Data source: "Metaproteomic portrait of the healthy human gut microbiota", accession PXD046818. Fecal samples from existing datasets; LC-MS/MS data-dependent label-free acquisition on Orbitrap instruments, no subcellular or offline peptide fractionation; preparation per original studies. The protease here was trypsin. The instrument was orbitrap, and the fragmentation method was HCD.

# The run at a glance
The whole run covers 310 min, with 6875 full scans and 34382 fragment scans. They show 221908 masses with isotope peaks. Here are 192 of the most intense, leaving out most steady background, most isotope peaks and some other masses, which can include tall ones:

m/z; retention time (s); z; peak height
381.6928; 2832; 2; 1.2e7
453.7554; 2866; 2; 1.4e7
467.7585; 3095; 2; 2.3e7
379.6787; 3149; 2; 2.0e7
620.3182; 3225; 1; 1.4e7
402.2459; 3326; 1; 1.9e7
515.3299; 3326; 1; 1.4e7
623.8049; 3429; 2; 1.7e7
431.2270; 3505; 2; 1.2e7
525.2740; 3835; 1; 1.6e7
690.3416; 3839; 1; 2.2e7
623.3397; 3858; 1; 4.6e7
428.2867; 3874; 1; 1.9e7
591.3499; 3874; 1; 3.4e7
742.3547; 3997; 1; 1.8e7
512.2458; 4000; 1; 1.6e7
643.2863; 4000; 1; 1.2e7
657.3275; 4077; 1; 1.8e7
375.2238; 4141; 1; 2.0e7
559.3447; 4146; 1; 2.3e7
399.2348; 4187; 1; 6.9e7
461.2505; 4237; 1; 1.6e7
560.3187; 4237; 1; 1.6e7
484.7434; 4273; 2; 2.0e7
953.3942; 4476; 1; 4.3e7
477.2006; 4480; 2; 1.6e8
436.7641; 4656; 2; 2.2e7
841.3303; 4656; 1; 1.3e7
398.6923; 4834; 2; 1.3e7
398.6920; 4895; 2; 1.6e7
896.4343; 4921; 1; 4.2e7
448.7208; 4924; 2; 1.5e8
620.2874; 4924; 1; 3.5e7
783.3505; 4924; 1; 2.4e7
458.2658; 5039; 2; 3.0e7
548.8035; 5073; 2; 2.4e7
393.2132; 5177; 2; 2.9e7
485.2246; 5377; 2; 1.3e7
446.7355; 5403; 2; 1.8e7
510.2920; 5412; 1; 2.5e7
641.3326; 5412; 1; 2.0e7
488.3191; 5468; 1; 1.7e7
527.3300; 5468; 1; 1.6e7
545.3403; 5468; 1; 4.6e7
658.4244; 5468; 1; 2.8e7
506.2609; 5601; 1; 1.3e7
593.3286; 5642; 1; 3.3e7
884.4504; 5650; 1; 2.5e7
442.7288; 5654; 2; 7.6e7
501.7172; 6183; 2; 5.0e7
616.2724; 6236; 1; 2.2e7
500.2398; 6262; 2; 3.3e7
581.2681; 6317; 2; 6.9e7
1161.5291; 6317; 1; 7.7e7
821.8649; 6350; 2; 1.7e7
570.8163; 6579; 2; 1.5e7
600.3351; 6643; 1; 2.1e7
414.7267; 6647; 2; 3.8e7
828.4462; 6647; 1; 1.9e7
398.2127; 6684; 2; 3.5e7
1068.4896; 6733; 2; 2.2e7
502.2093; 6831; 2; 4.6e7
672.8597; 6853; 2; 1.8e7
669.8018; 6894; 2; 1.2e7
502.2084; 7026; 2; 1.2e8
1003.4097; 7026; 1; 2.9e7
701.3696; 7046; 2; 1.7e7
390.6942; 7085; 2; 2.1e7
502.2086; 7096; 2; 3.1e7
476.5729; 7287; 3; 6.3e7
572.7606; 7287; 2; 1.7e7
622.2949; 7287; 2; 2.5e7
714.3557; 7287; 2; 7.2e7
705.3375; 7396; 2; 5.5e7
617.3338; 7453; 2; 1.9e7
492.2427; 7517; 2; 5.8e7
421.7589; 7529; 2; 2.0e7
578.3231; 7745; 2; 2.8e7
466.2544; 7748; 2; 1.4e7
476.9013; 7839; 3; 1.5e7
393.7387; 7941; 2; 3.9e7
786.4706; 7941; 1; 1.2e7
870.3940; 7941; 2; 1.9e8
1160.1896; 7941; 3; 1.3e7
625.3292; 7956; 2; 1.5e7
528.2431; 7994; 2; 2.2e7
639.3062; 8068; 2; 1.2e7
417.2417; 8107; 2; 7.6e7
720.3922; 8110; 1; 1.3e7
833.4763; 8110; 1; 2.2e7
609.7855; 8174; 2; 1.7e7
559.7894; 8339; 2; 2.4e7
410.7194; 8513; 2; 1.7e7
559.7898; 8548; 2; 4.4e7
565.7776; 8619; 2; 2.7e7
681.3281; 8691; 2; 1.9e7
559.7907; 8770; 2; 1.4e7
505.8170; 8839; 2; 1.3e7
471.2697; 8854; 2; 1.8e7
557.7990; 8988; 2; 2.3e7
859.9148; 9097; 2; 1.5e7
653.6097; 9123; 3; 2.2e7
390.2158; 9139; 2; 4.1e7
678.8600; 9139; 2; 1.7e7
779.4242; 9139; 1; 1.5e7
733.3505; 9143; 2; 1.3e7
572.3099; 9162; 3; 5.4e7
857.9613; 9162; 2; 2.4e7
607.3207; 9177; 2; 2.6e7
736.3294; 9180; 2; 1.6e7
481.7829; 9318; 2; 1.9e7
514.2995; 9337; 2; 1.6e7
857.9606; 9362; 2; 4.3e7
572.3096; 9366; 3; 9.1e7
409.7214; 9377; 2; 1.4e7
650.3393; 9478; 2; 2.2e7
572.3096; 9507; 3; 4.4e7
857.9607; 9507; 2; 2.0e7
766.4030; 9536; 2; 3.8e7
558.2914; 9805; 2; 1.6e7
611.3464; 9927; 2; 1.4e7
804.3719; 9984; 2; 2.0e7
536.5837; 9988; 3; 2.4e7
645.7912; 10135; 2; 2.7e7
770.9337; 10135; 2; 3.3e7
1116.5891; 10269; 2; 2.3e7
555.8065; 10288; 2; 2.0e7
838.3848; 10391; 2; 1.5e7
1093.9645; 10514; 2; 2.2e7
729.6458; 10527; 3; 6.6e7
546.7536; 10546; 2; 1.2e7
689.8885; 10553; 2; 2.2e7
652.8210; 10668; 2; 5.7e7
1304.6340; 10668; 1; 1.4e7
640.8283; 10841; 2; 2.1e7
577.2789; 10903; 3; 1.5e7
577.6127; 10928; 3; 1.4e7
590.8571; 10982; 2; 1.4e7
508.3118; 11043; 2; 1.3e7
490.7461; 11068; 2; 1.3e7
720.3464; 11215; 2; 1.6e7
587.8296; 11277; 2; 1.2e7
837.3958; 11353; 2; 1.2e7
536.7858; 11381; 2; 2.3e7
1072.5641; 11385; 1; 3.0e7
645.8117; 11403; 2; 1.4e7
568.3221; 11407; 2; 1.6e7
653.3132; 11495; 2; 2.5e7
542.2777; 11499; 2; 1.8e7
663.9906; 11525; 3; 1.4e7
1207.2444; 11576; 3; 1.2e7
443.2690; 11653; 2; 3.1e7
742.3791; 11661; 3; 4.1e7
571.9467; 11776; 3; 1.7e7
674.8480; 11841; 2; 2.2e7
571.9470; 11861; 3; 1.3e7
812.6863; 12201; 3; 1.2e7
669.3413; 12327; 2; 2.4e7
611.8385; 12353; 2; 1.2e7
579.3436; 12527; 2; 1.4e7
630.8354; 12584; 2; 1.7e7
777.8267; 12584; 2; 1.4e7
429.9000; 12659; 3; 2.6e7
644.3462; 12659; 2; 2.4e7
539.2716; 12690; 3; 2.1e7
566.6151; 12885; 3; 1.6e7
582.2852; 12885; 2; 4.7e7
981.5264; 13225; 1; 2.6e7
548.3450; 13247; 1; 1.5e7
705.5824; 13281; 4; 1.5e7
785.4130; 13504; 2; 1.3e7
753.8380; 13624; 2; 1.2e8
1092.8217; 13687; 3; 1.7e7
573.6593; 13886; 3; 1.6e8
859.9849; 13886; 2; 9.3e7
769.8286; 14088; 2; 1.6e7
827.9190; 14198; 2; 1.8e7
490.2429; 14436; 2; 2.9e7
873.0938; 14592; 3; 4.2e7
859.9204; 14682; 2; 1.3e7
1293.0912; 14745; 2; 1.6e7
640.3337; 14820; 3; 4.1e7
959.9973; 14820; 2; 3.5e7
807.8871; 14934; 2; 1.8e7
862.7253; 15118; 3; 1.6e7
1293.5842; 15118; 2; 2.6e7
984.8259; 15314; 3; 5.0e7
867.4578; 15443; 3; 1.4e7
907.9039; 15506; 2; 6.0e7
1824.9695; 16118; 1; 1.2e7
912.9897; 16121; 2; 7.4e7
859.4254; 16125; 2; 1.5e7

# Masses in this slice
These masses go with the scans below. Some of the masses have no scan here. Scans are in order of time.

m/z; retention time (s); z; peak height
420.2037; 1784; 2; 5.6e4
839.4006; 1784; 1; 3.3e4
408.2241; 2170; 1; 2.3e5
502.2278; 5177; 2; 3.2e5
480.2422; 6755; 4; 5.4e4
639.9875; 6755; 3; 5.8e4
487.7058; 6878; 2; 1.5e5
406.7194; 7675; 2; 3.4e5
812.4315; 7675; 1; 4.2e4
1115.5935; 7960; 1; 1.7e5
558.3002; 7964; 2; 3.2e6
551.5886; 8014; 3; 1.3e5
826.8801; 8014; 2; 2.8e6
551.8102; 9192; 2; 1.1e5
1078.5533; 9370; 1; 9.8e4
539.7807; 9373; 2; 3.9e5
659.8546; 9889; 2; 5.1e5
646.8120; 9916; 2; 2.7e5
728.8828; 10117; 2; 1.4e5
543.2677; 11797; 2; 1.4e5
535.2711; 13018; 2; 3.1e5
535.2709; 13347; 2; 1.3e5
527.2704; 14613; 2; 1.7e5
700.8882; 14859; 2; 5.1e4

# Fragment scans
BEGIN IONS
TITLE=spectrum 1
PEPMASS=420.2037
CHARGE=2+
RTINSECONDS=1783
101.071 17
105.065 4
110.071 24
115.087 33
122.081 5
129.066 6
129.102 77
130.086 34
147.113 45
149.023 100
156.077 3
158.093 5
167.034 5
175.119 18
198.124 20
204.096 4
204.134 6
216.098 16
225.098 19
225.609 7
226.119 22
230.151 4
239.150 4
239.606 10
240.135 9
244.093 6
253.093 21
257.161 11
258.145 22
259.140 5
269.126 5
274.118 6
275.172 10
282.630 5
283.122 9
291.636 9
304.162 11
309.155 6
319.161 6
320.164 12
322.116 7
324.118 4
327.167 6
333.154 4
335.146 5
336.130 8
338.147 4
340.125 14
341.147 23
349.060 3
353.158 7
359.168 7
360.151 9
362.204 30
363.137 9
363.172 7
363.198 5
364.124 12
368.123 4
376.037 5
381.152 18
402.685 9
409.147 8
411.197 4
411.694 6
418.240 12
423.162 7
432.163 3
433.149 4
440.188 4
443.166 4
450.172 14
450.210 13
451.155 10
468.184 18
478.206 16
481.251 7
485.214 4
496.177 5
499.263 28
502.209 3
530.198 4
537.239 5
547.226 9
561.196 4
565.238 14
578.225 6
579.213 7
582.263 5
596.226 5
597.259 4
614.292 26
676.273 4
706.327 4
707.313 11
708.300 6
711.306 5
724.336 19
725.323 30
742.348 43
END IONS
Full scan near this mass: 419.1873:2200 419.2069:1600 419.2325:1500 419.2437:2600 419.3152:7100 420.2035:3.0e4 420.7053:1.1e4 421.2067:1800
Best candidate: PQDHSQK (99%)
Annotated peaks: 129.102: y1-H2O, 147.113: y1, 742.348: y6, 130.086: y1-NH3, 725.323: y6-NH3, 362.204: y3, 499.263: y4, 614.292: y5, 110.071: imm. H, 341.147: b3, 226.119: b2, 258.145: y2-NH3, 198.124: a2, 724.336: y6-H2O, 468.184: internal QDHS, 381.152: internal QDH, 101.071: imm. Q, 478.206: b4, 340.125: internal DHS, 565.238: b5, 450.210: a4, 257.161: y2-H2O, 275.172: y2, 239.606: b4^2+, 283.122: b5^2+, 547.226: b5-H2O, 481.251: y4-H2O, 322.116: internal DHS-H2O, 353.158: internal HSQ, 411.694: precursor-NH3^2+, 274.118: b5-H2O^2+, 335.146: internal HSQ-H2O, 537.239: a5, 338.147: b6-H2O^2+, 597.259: y5-NH3, 411.197: precursor-H2O^2+, 676.273: b6-NH3, 324.118: b3-NH3

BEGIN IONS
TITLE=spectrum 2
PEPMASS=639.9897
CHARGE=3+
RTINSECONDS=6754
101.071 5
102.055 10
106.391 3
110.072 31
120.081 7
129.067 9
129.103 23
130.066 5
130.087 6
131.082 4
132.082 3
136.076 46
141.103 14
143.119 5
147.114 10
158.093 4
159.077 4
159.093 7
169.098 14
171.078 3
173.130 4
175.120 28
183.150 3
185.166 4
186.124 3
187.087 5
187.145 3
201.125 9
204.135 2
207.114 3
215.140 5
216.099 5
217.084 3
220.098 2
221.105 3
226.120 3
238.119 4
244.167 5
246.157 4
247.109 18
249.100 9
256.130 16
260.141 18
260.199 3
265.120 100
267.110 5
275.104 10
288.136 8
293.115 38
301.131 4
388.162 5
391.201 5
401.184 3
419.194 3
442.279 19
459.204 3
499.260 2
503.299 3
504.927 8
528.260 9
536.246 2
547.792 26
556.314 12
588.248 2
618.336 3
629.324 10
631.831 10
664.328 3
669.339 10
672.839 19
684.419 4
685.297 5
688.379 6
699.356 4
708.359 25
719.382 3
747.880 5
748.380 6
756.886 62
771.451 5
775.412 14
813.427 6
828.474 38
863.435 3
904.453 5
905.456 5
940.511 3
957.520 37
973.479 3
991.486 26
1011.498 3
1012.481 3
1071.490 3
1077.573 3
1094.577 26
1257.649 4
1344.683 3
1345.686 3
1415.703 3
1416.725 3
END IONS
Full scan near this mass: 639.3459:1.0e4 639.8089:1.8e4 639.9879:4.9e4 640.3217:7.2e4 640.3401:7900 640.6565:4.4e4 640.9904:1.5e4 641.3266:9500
Best candidate: EYLPASYHEGSKNPVAR (99%)
Annotated peaks: 265.120: a2, 756.886: y14^2+, 136.076: imm. Y, 293.115: b2, 828.474: y8, 957.520: y9, 110.072: imm. H, 175.120: y1, 547.792: y10^2+, 1094.577: y10, 708.359: y13^2+, 672.839: y12^2+, 442.279: y4, 256.130: internal PAS, 169.098: internal PA, 141.103: internal PA-CO, 629.324: y11^2+, 275.104: b2-H2O, 102.055: a1, 249.100: internal HE-H2O, 504.927: y14^3+, 748.380: y14-NH3^2+, 813.427: y15^2+, 685.297: internal PASYHE, 267.110: internal HE, 388.162: internal SYH, 771.451: y7, 747.880: y14-H2O^2+, 238.119: internal PAS-H2O, 684.419: y6, 1257.649: y11, 301.131: internal YH, 159.077: internal AS, 699.356: y13-H2O^2+, 158.093: y1-NH3, 131.082: internal AS-CO, 246.157: y2, 1345.686: y12 isotope, 419.194: internal PASY, 1344.683: y12, 1415.703: y13, 664.328: y12-NH3^2+, 459.204: internal ASYH

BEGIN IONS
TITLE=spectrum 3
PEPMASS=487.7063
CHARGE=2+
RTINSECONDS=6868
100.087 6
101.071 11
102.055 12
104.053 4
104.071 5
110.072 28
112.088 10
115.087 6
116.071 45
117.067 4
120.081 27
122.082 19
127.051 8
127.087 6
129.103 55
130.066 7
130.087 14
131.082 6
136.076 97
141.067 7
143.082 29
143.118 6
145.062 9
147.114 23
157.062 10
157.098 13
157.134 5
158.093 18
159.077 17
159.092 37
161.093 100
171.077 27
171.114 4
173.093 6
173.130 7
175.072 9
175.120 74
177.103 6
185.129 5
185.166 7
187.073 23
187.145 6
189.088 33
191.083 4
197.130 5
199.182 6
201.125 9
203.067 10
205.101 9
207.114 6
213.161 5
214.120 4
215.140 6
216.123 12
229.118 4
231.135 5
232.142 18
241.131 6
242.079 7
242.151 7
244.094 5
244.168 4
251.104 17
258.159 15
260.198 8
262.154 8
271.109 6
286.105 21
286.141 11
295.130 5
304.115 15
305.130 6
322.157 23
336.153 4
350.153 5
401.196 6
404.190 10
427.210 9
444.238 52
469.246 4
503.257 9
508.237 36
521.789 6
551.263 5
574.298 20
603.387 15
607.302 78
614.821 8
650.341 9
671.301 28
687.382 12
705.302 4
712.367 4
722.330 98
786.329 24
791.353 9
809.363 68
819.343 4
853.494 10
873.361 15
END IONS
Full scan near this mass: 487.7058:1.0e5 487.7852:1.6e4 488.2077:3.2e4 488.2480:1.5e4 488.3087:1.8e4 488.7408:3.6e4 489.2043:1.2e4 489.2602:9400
Best candidate: TSDYWM(ox)R (99%)
Annotated peaks: 161.093: a2, 722.330: y5-CH4SO, 136.076: imm. Y, 607.302: y4-CH4SO, 175.120: y1, 809.363: y6-CH4SO, 444.238: y3-CH4SO, 159.092: imm. W, 508.237: y3, 189.088: b2, 671.301: y4, 171.077: b2-H2O, 786.329: y5, 322.157: y2, 286.105: b3-H2O, 158.093: y1-NH3, 258.159: y2-CH4SO, 873.361: y6, 304.115: b3, 112.088: imm. R-NH3, 305.130: y2-NH3, 336.153: y4^2+, 104.053: imm. M

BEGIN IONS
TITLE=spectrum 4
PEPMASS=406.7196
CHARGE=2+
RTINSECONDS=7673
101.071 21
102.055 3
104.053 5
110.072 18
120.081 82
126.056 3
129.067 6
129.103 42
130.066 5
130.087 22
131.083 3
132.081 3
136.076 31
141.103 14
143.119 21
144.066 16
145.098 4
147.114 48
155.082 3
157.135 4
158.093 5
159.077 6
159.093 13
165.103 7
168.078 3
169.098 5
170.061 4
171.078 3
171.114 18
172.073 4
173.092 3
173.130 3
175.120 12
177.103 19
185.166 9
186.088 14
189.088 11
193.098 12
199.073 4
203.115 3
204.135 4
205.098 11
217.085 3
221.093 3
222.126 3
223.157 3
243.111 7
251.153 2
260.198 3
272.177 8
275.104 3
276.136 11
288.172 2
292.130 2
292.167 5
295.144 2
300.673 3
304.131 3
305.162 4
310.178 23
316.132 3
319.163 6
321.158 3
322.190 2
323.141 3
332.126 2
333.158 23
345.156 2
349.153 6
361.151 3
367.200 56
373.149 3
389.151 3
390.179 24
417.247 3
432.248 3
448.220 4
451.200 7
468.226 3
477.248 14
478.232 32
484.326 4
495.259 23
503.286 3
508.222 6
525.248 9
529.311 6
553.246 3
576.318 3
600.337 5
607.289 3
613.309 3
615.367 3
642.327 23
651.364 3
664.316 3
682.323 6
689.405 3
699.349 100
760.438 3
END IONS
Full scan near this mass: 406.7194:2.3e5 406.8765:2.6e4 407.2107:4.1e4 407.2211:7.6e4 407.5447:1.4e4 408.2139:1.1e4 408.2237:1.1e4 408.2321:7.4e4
Best candidate: LGFQGYK (99%)
Annotated peaks: 699.349: y6, 120.081: imm. F, 367.200: y3, 147.114: y1, 129.103: y1-H2O, 478.232: y4-NH3, 136.076: imm. Y, 390.179: internal GFQG, 495.259: y4, 642.327: y5, 310.178: y2, 333.158: internal GFQ, 130.087: y1-NH3, 143.119: a2, 101.071: imm. Q, 177.103: internal GF-CO, 171.114: b2, 186.088: internal QG, 477.248: y4-H2O, 193.098: internal GY-CO, 276.136: internal FQ, 205.098: internal GF, 349.153: internal QGY, 682.323: y6-NH3, 158.093: internal QG-CO, 292.167: y2-H2O, 221.093: internal GY

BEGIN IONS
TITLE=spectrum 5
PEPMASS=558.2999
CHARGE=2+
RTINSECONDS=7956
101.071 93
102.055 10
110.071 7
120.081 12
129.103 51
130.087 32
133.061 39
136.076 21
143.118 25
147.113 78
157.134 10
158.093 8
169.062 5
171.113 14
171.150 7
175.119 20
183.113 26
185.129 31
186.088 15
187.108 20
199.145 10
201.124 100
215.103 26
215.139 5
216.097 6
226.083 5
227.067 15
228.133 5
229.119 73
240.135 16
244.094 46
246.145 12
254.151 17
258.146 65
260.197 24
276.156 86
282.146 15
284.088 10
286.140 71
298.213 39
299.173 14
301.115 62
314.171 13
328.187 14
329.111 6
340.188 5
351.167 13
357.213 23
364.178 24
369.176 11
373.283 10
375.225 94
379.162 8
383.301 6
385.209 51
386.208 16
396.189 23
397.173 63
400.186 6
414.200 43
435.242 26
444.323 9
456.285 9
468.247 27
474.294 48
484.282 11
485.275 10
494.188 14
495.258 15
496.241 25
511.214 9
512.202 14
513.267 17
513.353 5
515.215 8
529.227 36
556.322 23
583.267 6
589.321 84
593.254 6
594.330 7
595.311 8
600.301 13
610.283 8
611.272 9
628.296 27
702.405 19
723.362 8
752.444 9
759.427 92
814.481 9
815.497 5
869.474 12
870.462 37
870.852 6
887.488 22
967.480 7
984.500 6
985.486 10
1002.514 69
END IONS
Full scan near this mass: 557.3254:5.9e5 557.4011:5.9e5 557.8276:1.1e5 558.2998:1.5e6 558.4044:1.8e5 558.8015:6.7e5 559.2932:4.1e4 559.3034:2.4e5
Best candidate: IDQGIDVVEK (99%)
Annotated peaks: 201.124: a2, 375.225: y3, 101.071: imm. Q, 759.427: y7, 276.156: y2, 589.321: y5, 147.113: y1, 229.119: b2, 286.140: internal GID, 1002.514: y9, 258.146: y2-H2O, 397.173: b4-NH3, 301.115: internal DQG, 129.103: y1-H2O, 385.209: internal GIDV, 474.294: y4, 244.094: internal DQ, 414.200: b4, 870.462: y8-NH3, 130.087: y1-NH3, 215.103: internal DV, 435.242: y8-H2O^2+, 143.118: internal GI-CO, 357.213: y3-H2O, 396.189: b4-H2O, 887.488: y8, 187.108: internal DV-CO, 702.405: y6, 386.208: a4, 186.088: internal QG, 328.187: internal IDV, 171.113: internal GI, 299.173: internal QGI, 314.171: internal DVV, 869.474: y8-H2O, 985.486: y9-NH3, 102.055: imm. E, 199.145: internal VV, 456.285: y4-H2O, 158.093: internal QG-CO, 171.150: internal VV-CO, 984.500: y9-H2O, 216.097: internal DQ-CO

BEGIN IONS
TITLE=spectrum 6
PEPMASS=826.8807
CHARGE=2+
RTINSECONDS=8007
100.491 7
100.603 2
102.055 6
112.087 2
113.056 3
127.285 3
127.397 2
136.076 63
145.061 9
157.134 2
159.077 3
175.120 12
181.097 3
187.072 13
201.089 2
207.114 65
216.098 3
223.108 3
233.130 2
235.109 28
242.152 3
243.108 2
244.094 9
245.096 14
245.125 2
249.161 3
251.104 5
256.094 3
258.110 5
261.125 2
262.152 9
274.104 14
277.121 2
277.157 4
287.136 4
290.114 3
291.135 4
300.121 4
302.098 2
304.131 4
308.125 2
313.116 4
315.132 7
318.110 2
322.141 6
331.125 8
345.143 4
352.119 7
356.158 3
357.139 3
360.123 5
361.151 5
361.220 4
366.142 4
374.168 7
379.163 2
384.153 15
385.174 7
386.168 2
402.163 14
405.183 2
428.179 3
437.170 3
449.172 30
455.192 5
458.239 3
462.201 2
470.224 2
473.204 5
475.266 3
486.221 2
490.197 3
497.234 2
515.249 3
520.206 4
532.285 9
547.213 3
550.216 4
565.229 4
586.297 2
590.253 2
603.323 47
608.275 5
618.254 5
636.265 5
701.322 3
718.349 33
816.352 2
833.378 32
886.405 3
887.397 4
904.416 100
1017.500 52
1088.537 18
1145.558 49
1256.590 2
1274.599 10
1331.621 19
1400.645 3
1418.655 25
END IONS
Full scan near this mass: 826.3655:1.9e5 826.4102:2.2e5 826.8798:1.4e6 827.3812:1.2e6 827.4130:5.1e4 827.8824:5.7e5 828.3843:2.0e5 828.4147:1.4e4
Best candidate: AYSGEGAIADDAGNVSR (99%)
Annotated peaks: 904.416: y9, 207.114: a2, 136.076: imm. Y, 1017.500: y10, 1145.558: y12, 603.323: y6, 718.349: y7, 833.378: y8, 235.109: b2, 1418.655: y15, 1331.621: y14, 1088.537: y11, 274.104: internal SGE, 187.072: internal GE, 175.120: y1, 1274.599: y13, 244.094: internal GEG, 532.285: y5, 145.061: internal SG, 262.152: y2, 331.125: internal SGEG, 315.132: internal GEGA, 322.141: b3, 102.055: imm. E, 361.151: b4-H2O, 636.265: b7, 251.104: internal YS, 618.254: b7-H2O, 258.110: internal EGA, 565.229: b6, 304.131: b3-H2O, 361.220: y3, 887.397: y9-NH3, 290.114: internal YSG-H2O, 1400.645: y15-H2O, 437.170: internal YSGE, 701.322: y7-NH3, 256.094: internal SGE-H2O, 458.239: y4-NH3, 242.152: internal GAI, 547.213: b6-H2O, 223.108: internal YS-CO, 475.266: y4, 159.077: internal GE-CO, 490.197: b5-H2O, 886.405: y9-H2O, 816.352: y8-NH3, 379.163: b4, 586.297: y6-NH3, 308.125: internal YSG, 243.108: internal AGN, 112.087: imm. R-NH3, 1256.590: y13-H2O, 245.125: y2-NH3, 302.098: internal ADD

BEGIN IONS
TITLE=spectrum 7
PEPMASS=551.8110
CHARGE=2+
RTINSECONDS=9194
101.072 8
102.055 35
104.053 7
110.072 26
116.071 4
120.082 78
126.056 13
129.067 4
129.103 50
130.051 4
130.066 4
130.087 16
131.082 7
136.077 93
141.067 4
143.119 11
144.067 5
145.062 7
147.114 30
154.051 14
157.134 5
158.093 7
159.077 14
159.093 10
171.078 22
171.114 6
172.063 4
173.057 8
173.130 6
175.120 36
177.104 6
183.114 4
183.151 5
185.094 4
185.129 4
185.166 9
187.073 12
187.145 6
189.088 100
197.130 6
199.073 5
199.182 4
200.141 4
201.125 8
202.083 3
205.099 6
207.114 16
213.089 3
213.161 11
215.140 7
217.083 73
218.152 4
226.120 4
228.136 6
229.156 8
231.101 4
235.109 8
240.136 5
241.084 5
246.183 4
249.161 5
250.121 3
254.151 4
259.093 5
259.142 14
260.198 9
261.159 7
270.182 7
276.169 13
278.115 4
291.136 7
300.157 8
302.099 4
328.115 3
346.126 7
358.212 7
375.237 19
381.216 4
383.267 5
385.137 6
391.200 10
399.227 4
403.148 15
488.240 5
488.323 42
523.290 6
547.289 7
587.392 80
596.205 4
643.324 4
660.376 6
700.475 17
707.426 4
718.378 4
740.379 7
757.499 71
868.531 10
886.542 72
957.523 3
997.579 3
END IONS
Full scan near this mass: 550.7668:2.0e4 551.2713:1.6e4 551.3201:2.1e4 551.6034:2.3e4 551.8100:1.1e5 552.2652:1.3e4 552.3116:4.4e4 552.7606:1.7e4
Best candidate: SEEGIVLVTR (99%)
Annotated peaks: 189.088: a2, 587.392: y5, 217.083: b2, 886.542: y8, 757.499: y7, 488.323: y4, 175.120: y1, 102.055: imm. E, 375.237: y3, 700.475: y6, 403.148: b4, 159.077: internal EG-CO, 259.142: y2-NH3, 276.169: y2, 187.073: internal EG, 143.119: internal GI-CO, 213.161: internal IV, 868.531: y8-H2O, 185.166: internal IV-CO, 201.125: internal VT, 300.157: internal EGI, 346.126: b3, 270.182: internal GIV, 358.212: y3-NH3, 158.093: y1-NH3, 171.114: internal GI, 173.130: internal VT-CO, 385.137: b4-H2O, 199.073: b2-H2O, 241.084: internal EE-H2O, 383.267: internal GIVL, 259.093: internal EE, 399.227: internal EGIV, 231.101: internal EE-CO, 183.114: internal VT-H2O, 997.579: y9-H2O, 328.115: b3-H2O

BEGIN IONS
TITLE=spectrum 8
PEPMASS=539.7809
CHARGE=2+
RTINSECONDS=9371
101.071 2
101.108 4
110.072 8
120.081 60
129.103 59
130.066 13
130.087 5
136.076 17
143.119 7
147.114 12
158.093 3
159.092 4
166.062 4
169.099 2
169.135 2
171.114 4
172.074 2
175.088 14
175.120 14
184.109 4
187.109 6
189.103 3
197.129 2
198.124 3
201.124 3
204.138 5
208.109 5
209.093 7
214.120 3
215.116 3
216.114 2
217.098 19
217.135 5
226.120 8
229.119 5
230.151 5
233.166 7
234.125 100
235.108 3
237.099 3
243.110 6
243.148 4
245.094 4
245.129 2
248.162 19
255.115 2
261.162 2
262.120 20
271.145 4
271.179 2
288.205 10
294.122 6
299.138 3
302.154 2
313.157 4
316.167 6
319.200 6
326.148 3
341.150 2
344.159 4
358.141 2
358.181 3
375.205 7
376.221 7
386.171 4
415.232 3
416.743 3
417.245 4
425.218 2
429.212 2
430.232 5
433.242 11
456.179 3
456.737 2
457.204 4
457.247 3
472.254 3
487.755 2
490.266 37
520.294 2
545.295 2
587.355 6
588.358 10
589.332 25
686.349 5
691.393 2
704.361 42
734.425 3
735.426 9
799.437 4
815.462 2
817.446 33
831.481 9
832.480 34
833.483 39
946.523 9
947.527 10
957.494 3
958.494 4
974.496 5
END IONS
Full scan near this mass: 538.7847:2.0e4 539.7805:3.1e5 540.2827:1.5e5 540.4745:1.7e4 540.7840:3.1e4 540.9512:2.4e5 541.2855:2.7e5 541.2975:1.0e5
Best candidate: NFLDVGGGATK (99%)
Annotated peaks: 234.125: a2, 120.081: imm. F, 129.103: y1-H2O, 704.361: y8, 490.266: y6, 817.446: y9, 589.332: y7, 262.120: b2, 248.162: y2, 147.114: y1, 433.242: y5, 376.221: y4, 375.205: b3, 233.166: internal FL-CO, 319.200: y3, 243.110: internal GGGA, 130.087: y1-NH3, 686.349: y8-H2O, 230.151: y2-H2O, 229.119: internal LD, 245.094: b2-NH3, 799.437: y9-H2O, 101.108: imm. K, 472.254: y6-H2O, 201.124: internal LD-CO, 358.181: b3-NH3, 415.232: y5-H2O, 214.120: internal VGG, 261.162: internal FL, 172.074: internal GGG

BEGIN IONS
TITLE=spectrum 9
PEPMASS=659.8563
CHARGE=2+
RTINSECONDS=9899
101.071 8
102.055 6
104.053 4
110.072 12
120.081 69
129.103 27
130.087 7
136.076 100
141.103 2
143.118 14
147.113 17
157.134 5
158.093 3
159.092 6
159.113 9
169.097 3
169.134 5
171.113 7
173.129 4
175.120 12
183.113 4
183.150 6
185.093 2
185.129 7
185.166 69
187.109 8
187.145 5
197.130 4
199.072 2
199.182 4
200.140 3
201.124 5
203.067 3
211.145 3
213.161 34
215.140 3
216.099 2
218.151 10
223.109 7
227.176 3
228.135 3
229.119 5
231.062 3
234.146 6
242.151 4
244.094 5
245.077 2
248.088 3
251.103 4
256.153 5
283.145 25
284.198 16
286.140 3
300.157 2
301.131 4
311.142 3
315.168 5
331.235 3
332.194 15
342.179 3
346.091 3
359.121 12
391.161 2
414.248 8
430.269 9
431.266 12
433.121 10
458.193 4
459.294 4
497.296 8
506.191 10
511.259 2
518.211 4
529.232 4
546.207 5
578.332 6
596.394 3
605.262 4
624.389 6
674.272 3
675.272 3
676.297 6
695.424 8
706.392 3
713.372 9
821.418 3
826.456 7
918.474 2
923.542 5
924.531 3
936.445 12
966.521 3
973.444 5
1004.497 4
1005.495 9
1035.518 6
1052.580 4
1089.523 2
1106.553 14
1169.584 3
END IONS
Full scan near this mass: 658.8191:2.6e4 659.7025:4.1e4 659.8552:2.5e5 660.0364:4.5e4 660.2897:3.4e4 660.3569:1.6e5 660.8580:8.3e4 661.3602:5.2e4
Best candidate: VIAVDDQFVNAK (99%)
Annotated peaks: 185.166: a2, 120.081: imm. F, 213.161: b2, 129.103: y1-H2O, 147.113: y1, 284.198: b3, 332.194: y3, 1106.553: y10, 359.121: internal DDQ, 936.445: y8, 431.266: y4, 506.191: internal DDQF, 218.151: y2, 101.071: imm. Q, 130.087: y1-NH3, 578.332: y5, 1035.518: y9, 201.124: y2-NH3, 315.168: y3-NH3, 458.193: internal VDDQ, 286.140: internal AVD, 821.418: y7, 200.140: y2-H2O, 706.392: y6, 391.161: internal DQF, 1089.523: y10-NH3

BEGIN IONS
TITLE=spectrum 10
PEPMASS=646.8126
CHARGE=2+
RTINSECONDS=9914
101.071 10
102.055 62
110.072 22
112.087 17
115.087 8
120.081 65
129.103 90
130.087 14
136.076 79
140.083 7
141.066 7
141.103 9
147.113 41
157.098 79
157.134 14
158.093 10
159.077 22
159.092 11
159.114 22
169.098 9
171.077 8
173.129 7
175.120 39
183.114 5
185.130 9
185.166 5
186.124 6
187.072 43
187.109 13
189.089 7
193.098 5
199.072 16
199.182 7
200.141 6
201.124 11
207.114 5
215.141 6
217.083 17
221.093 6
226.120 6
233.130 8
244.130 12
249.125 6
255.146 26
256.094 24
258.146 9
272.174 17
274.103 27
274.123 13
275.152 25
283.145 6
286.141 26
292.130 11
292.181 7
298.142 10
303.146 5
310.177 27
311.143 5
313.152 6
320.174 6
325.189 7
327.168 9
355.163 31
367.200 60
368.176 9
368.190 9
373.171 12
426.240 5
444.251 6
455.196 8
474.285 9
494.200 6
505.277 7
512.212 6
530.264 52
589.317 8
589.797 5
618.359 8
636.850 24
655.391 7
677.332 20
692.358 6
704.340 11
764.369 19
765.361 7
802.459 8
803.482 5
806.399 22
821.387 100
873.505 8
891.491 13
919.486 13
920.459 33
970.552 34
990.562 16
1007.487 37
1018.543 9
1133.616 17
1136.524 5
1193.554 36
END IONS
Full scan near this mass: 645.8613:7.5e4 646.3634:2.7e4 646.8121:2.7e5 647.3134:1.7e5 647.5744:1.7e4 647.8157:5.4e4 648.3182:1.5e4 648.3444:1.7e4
Best candidate: unknown
Part of the spectrum fits: RYPAFGNLVPR, 2+, precursor 645.36. Ions: 175.120: y1, 272.174: y2, 320.174: b2, 655.391: y6, 802.459: y7, 806.399: b7, 970.552: y9, 1018.543: b9, 1133.616: y10

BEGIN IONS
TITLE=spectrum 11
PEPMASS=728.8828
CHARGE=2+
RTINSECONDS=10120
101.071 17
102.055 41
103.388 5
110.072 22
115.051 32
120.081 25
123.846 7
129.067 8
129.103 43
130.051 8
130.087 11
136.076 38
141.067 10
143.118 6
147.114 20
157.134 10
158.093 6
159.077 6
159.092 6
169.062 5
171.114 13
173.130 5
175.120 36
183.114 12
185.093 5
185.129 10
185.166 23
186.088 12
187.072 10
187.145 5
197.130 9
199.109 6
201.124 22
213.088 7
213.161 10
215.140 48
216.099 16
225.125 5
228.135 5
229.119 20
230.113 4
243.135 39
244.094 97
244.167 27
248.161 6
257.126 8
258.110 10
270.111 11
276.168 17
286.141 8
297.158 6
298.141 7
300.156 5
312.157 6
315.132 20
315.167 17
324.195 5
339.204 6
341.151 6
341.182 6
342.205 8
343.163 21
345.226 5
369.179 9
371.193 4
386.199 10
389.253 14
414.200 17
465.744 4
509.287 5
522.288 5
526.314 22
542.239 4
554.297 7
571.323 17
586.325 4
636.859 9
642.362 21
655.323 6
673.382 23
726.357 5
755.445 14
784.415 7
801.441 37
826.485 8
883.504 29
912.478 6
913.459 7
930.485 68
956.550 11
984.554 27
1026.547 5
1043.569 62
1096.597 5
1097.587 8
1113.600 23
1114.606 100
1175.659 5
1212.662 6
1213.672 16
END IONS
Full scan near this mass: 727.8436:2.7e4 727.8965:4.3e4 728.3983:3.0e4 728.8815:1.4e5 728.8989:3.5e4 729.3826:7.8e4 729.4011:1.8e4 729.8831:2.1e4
Best candidate: GGEVAIEQFHITR (75%); alternatively GGEVALEQFHITR (20%)
Mass alone cannot separate the I and L versions.
Annotated peaks for the first candidate: 1114.606: y9, 244.094: b3, 930.485: y7, 1043.569: y8, 215.140: internal IT, 102.055: imm. E, 243.135: internal IE, 801.441: y6, 175.120: y1, 115.051: b2, 120.081: imm. F, 673.382: y5, 110.072: imm. H, 201.124: internal EV-CO, 526.314: y4, 343.163: b4, 229.119: internal EV, 315.167: a4, 414.200: b5, 276.168: y2, 101.071: imm. Q, 216.099: a3, 1213.672: y10, 389.253: y3, 171.114: internal VA, 157.134: internal AI-CO, 258.110: internal EQ, 185.129: internal AI, 187.072: internal GE, 197.130: internal IT-H2O, 1097.587: y9-NH3, 286.141: internal GEV, 784.415: y6-NH3, 912.478: y7-H2O, 159.077: internal GE-CO, 143.118: internal VA-CO, 158.093: y1-NH3, 169.062: internal GE-H2O, 225.125: internal IE-H2O, 522.288: y8^2+, 1026.547: y8-NH3, 187.145: internal IT-CO, 1096.597: y9-H2O, 509.287: y4-NH3, 300.156: internal EVA, 542.239: internal EQFH, 465.744: y7^2+, 230.113: internal EQ-CO, 371.193: internal IEQ

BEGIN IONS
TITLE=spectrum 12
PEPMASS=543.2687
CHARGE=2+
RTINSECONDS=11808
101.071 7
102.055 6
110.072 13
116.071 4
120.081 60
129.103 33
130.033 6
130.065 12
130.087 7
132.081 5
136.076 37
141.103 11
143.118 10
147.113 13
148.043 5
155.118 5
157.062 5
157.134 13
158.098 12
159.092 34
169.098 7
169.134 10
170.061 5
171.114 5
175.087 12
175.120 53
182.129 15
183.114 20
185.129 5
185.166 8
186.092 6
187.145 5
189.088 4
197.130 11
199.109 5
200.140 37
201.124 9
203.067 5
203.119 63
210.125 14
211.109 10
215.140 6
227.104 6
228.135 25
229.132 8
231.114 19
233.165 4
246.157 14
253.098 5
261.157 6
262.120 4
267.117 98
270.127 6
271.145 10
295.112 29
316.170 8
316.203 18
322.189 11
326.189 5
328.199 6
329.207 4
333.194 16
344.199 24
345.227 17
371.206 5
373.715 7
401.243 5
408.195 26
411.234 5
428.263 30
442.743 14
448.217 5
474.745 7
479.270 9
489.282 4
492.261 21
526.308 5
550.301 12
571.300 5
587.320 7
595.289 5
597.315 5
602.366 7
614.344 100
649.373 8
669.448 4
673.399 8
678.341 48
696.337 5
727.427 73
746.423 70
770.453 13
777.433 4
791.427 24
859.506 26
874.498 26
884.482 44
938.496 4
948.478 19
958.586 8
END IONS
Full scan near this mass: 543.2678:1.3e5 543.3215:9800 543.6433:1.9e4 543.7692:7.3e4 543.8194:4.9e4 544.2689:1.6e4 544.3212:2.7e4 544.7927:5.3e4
Best candidate: M(ox)FLWM(ox)VAR (99%)
Annotated peaks: 614.344: y5-CH4SO, 267.117: a2, 727.427: y6-CH4SO, 120.081: imm. F, 175.120: y1, 678.341: y5, 159.092: imm. W, 428.263: y4-CH4SO, 295.112: b2, 874.498: y7-CH4SO, 408.195: b3, 791.427: y6, 344.199: b3-CH4SO, 492.261: y4, 231.114: b2-CH4SO, 345.227: y3, 246.157: y2, 229.132: y2-NH3, 328.199: y3-NH3, 938.496: y7

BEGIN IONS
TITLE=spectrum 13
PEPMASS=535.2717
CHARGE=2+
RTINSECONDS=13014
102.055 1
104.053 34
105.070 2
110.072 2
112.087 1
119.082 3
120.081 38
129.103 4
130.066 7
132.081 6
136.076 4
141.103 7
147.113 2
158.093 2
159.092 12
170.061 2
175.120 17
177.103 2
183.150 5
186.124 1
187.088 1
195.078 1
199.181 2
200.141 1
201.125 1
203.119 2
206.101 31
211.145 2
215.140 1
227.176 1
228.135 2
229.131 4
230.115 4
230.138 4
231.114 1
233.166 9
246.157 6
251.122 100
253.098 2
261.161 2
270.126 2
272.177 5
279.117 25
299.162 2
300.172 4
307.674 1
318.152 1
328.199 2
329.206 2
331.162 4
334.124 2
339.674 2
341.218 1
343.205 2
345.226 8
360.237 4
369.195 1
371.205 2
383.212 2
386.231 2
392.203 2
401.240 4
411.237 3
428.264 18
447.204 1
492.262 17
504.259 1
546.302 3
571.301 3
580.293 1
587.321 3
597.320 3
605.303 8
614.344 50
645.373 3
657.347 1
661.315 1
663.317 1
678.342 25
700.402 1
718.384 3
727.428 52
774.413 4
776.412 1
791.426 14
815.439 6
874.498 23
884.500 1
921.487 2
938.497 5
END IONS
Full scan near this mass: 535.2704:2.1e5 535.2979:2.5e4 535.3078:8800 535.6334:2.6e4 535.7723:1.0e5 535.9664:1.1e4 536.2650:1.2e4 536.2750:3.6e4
Compared with scan 12, this peptide measures about 15.99 Da lighter. The peaks in common include that scan's y1, y2, y3, y4, y5, y6 and y7. Shifted by that mass: that scan's b2 to 279.117, b3 to 392.203.
Best candidate: MFLWM(ox)VAR (99%)
Annotated peaks: 251.122: a2, 727.428: y6-CH4SO, 614.344: y5-CH4SO, 120.081: imm. F, 104.053: imm. M, 279.117: b2, 678.342: y5, 874.498: y7-CH4SO, 428.264: y4-CH4SO, 492.262: y4, 175.120: y1, 791.426: y6, 159.092: imm. W, 233.166: internal FL-CO, 345.226: y3, 246.157: y2, 938.497: y7, 272.177: internal LW-CO, 331.162: y5-NH3^2+, 229.131: y2-NH3, 300.172: internal LW, 334.124: internal WM(ox), 339.674: y5^2+, 261.161: internal FL, 392.203: b3, 158.093: y1-NH3, 328.199: y3-NH3, 307.674: y5-CH4SO^2+, 112.087: imm. R-NH3, 661.315: y5-NH3, 318.152: internal M(ox)VA
Further peaks fit a co-eluting peptide: TQLINLFEVADGKR, 3+, precursor 535.30. Ions: 230.115: b2, 360.237: y3, 546.302: y5, 645.373: y6, 774.413: y7, 921.487: y8

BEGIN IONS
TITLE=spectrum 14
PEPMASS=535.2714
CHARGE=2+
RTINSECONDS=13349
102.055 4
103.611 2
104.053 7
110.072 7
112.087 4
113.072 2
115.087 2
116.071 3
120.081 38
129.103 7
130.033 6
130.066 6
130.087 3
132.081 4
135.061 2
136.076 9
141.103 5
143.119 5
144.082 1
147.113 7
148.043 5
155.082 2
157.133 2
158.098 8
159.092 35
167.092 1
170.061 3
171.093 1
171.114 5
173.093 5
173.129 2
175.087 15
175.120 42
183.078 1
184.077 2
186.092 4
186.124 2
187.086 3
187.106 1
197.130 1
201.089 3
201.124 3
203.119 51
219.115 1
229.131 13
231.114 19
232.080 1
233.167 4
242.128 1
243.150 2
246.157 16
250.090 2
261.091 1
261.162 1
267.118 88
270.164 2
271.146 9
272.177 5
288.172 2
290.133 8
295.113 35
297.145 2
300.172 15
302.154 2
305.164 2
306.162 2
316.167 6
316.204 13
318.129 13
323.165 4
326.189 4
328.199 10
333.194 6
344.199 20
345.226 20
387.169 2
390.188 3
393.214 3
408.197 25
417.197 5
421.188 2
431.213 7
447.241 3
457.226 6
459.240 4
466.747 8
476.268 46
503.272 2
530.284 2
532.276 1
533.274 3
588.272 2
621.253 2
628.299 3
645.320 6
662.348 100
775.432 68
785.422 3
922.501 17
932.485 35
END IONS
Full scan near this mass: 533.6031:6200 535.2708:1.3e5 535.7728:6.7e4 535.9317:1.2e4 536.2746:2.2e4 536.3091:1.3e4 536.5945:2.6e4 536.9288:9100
The same precursor as scan 13, but 6 min later. A modification may sit on another residue here, which would move the fragments between the two sites. The peaks in common include scan 13's y1, y2 and y3.
Best candidate: M(ox)FLWMVAR (99%)
Annotated peaks: 662.348: y5, 267.118: a2, 775.432: y6, 476.268: y4, 175.120: y1, 120.081: imm. F, 295.113: b2, 159.092: imm. W, 408.197: b3, 345.226: y3, 344.199: b3-CH4SO, 231.114: b2-CH4SO, 922.501: y7, 246.157: y2, 300.172: internal LW, 229.131: y2-NH3, 318.129: internal WM, 328.199: y3-NH3, 290.133: internal WM-CO, 431.213: internal LWM, 104.053: imm. M, 645.320: y5-NH3, 143.119: internal VA-CO, 171.114: internal VA, 417.197: internal WMV, 272.177: internal LW-CO, 459.240: y4-NH3, 233.167: internal FL-CO, 323.165: y5-NH3^2+, 112.087: imm. R-NH3, 447.241: internal FLW, 390.188: b3-H2O, 503.272: precursor-CH4SO^2+, 302.154: internal MVA, 530.284: internal LWMV, 261.162: internal FL

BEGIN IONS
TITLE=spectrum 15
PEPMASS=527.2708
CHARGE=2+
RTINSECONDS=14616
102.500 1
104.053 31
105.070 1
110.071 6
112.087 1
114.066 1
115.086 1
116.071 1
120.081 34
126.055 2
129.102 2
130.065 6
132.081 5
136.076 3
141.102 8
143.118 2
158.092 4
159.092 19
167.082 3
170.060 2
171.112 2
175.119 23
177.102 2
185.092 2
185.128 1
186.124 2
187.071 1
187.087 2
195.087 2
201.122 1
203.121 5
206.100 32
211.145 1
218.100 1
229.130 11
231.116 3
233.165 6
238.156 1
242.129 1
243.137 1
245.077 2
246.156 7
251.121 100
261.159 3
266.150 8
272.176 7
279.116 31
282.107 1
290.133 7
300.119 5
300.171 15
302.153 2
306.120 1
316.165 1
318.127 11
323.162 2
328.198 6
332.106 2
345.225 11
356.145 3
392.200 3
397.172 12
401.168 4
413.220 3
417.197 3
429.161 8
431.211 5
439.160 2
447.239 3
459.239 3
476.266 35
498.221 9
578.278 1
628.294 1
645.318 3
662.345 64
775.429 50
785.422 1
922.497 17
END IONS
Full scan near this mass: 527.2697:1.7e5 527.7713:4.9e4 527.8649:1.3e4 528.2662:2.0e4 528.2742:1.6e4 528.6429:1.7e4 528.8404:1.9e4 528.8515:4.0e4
Relative to scan 14, the neutral mass is about 16.00 Da lighter. The peaks in common include that scan's y1, y2, y3, y4, y5, y6 and y7. Moved by the same mass: that scan's b2 to 279.116, b3 to 392.200.
Best candidate: MFLWMVAR (99%)
Annotated peaks: 251.121: a2, 662.345: y5, 775.429: y6, 476.266: y4, 120.081: imm. F, 104.053: imm. M, 279.116: b2, 175.119: y1, 159.092: imm. W, 922.497: y7, 300.171: internal LW, 318.127: internal WM, 345.225: y3, 229.130: y2-NH3, 246.156: y2, 272.176: internal LW-CO, 290.133: internal WM-CO, 233.165: internal FL-CO, 328.198: y3-NH3, 431.211: internal LWM, 203.121: internal MV-CO, 158.092: y1-NH3, 459.239: y4-NH3, 392.200: b3, 261.159: internal FL, 231.116: internal MV, 645.318: y5-NH3, 417.197: internal WMV, 447.239: internal FLW, 143.118: internal VA-CO, 171.112: internal VA, 323.162: y5-NH3^2+, 302.153: internal MVA, 112.087: imm. R-NH3, 578.278: b4

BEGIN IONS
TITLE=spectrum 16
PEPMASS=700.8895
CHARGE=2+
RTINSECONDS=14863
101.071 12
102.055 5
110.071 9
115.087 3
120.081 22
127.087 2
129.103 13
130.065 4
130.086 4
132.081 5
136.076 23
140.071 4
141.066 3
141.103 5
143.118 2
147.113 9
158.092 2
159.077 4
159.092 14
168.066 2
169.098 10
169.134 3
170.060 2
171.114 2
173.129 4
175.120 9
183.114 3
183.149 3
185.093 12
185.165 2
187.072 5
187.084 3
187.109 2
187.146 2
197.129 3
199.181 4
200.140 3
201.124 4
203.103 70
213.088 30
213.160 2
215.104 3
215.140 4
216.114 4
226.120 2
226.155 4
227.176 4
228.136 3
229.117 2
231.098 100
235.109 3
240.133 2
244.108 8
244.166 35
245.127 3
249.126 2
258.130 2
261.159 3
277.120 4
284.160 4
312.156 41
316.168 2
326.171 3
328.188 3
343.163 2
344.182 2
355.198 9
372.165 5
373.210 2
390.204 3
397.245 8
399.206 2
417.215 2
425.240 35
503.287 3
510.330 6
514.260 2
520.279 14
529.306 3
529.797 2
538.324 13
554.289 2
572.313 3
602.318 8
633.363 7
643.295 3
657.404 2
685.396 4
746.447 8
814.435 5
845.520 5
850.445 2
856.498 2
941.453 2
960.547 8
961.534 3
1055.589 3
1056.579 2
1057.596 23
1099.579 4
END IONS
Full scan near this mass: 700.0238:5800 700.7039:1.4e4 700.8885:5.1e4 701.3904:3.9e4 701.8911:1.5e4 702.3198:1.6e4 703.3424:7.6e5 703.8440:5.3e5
Best candidate: TEIPDVLIFEPK (99%)
Annotated peaks: 231.098: b2, 203.103: a2, 312.156: internal PDV, 244.166: y2, 425.240: internal IPDV, 213.088: b2-H2O, 1057.596: y9, 120.081: imm. F, 520.279: y4, 129.103: y1-H2O, 538.324: internal PDVLI, 355.198: y3-H2O, 147.113: y1, 960.547: y8, 746.447: y6, 633.363: y5, 102.055: imm. E, 845.520: y7, 227.176: internal LI, 226.155: y2-H2O, 277.120: internal FE, 685.396: internal PDVLIF, 130.086: y1-NH3, 199.181: internal LI-CO, 328.188: internal DVL, 261.159: internal IF, 215.104: internal DV, 529.306: y9^2+, 390.204: internal IFE, 503.287: internal LIFE, 326.171: b3-H2O, 249.126: internal FE-CO, 373.210: y3, 213.160: internal VL, 187.109: internal DV-CO, 344.182: b3, 185.165: internal VL-CO

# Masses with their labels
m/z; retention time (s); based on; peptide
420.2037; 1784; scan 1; PQDHSQK
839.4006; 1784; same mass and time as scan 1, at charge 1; PQDHSQK
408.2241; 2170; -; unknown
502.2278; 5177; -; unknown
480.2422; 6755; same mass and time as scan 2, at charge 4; EYLPASYHEGSKNPVAR
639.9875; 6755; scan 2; EYLPASYHEGSKNPVAR
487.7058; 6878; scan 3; TSDYWM(ox)R
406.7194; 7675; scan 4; LGFQGYK
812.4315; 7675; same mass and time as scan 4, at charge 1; LGFQGYK
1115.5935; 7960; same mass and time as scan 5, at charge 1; IDQGIDVVEK
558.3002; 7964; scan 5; IDQGIDVVEK
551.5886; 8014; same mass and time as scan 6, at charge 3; AYSGEGAIADDAGNVSR
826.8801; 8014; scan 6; AYSGEGAIADDAGNVSR
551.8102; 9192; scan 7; SEEGIVLVTR
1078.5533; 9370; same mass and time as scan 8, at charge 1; NFLDVGGGATK
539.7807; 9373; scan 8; NFLDVGGGATK
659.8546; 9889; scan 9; VIAVDDQFVNAK
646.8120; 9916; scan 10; unknown
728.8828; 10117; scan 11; GGEVAIEQFHITR (I or L uncertain)
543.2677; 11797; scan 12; M(ox)FLWM(ox)VAR
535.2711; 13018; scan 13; MFLWM(ox)VAR
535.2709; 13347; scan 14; M(ox)FLWMVAR
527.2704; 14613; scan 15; MFLWMVAR
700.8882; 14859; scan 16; TEIPDVLIFEPK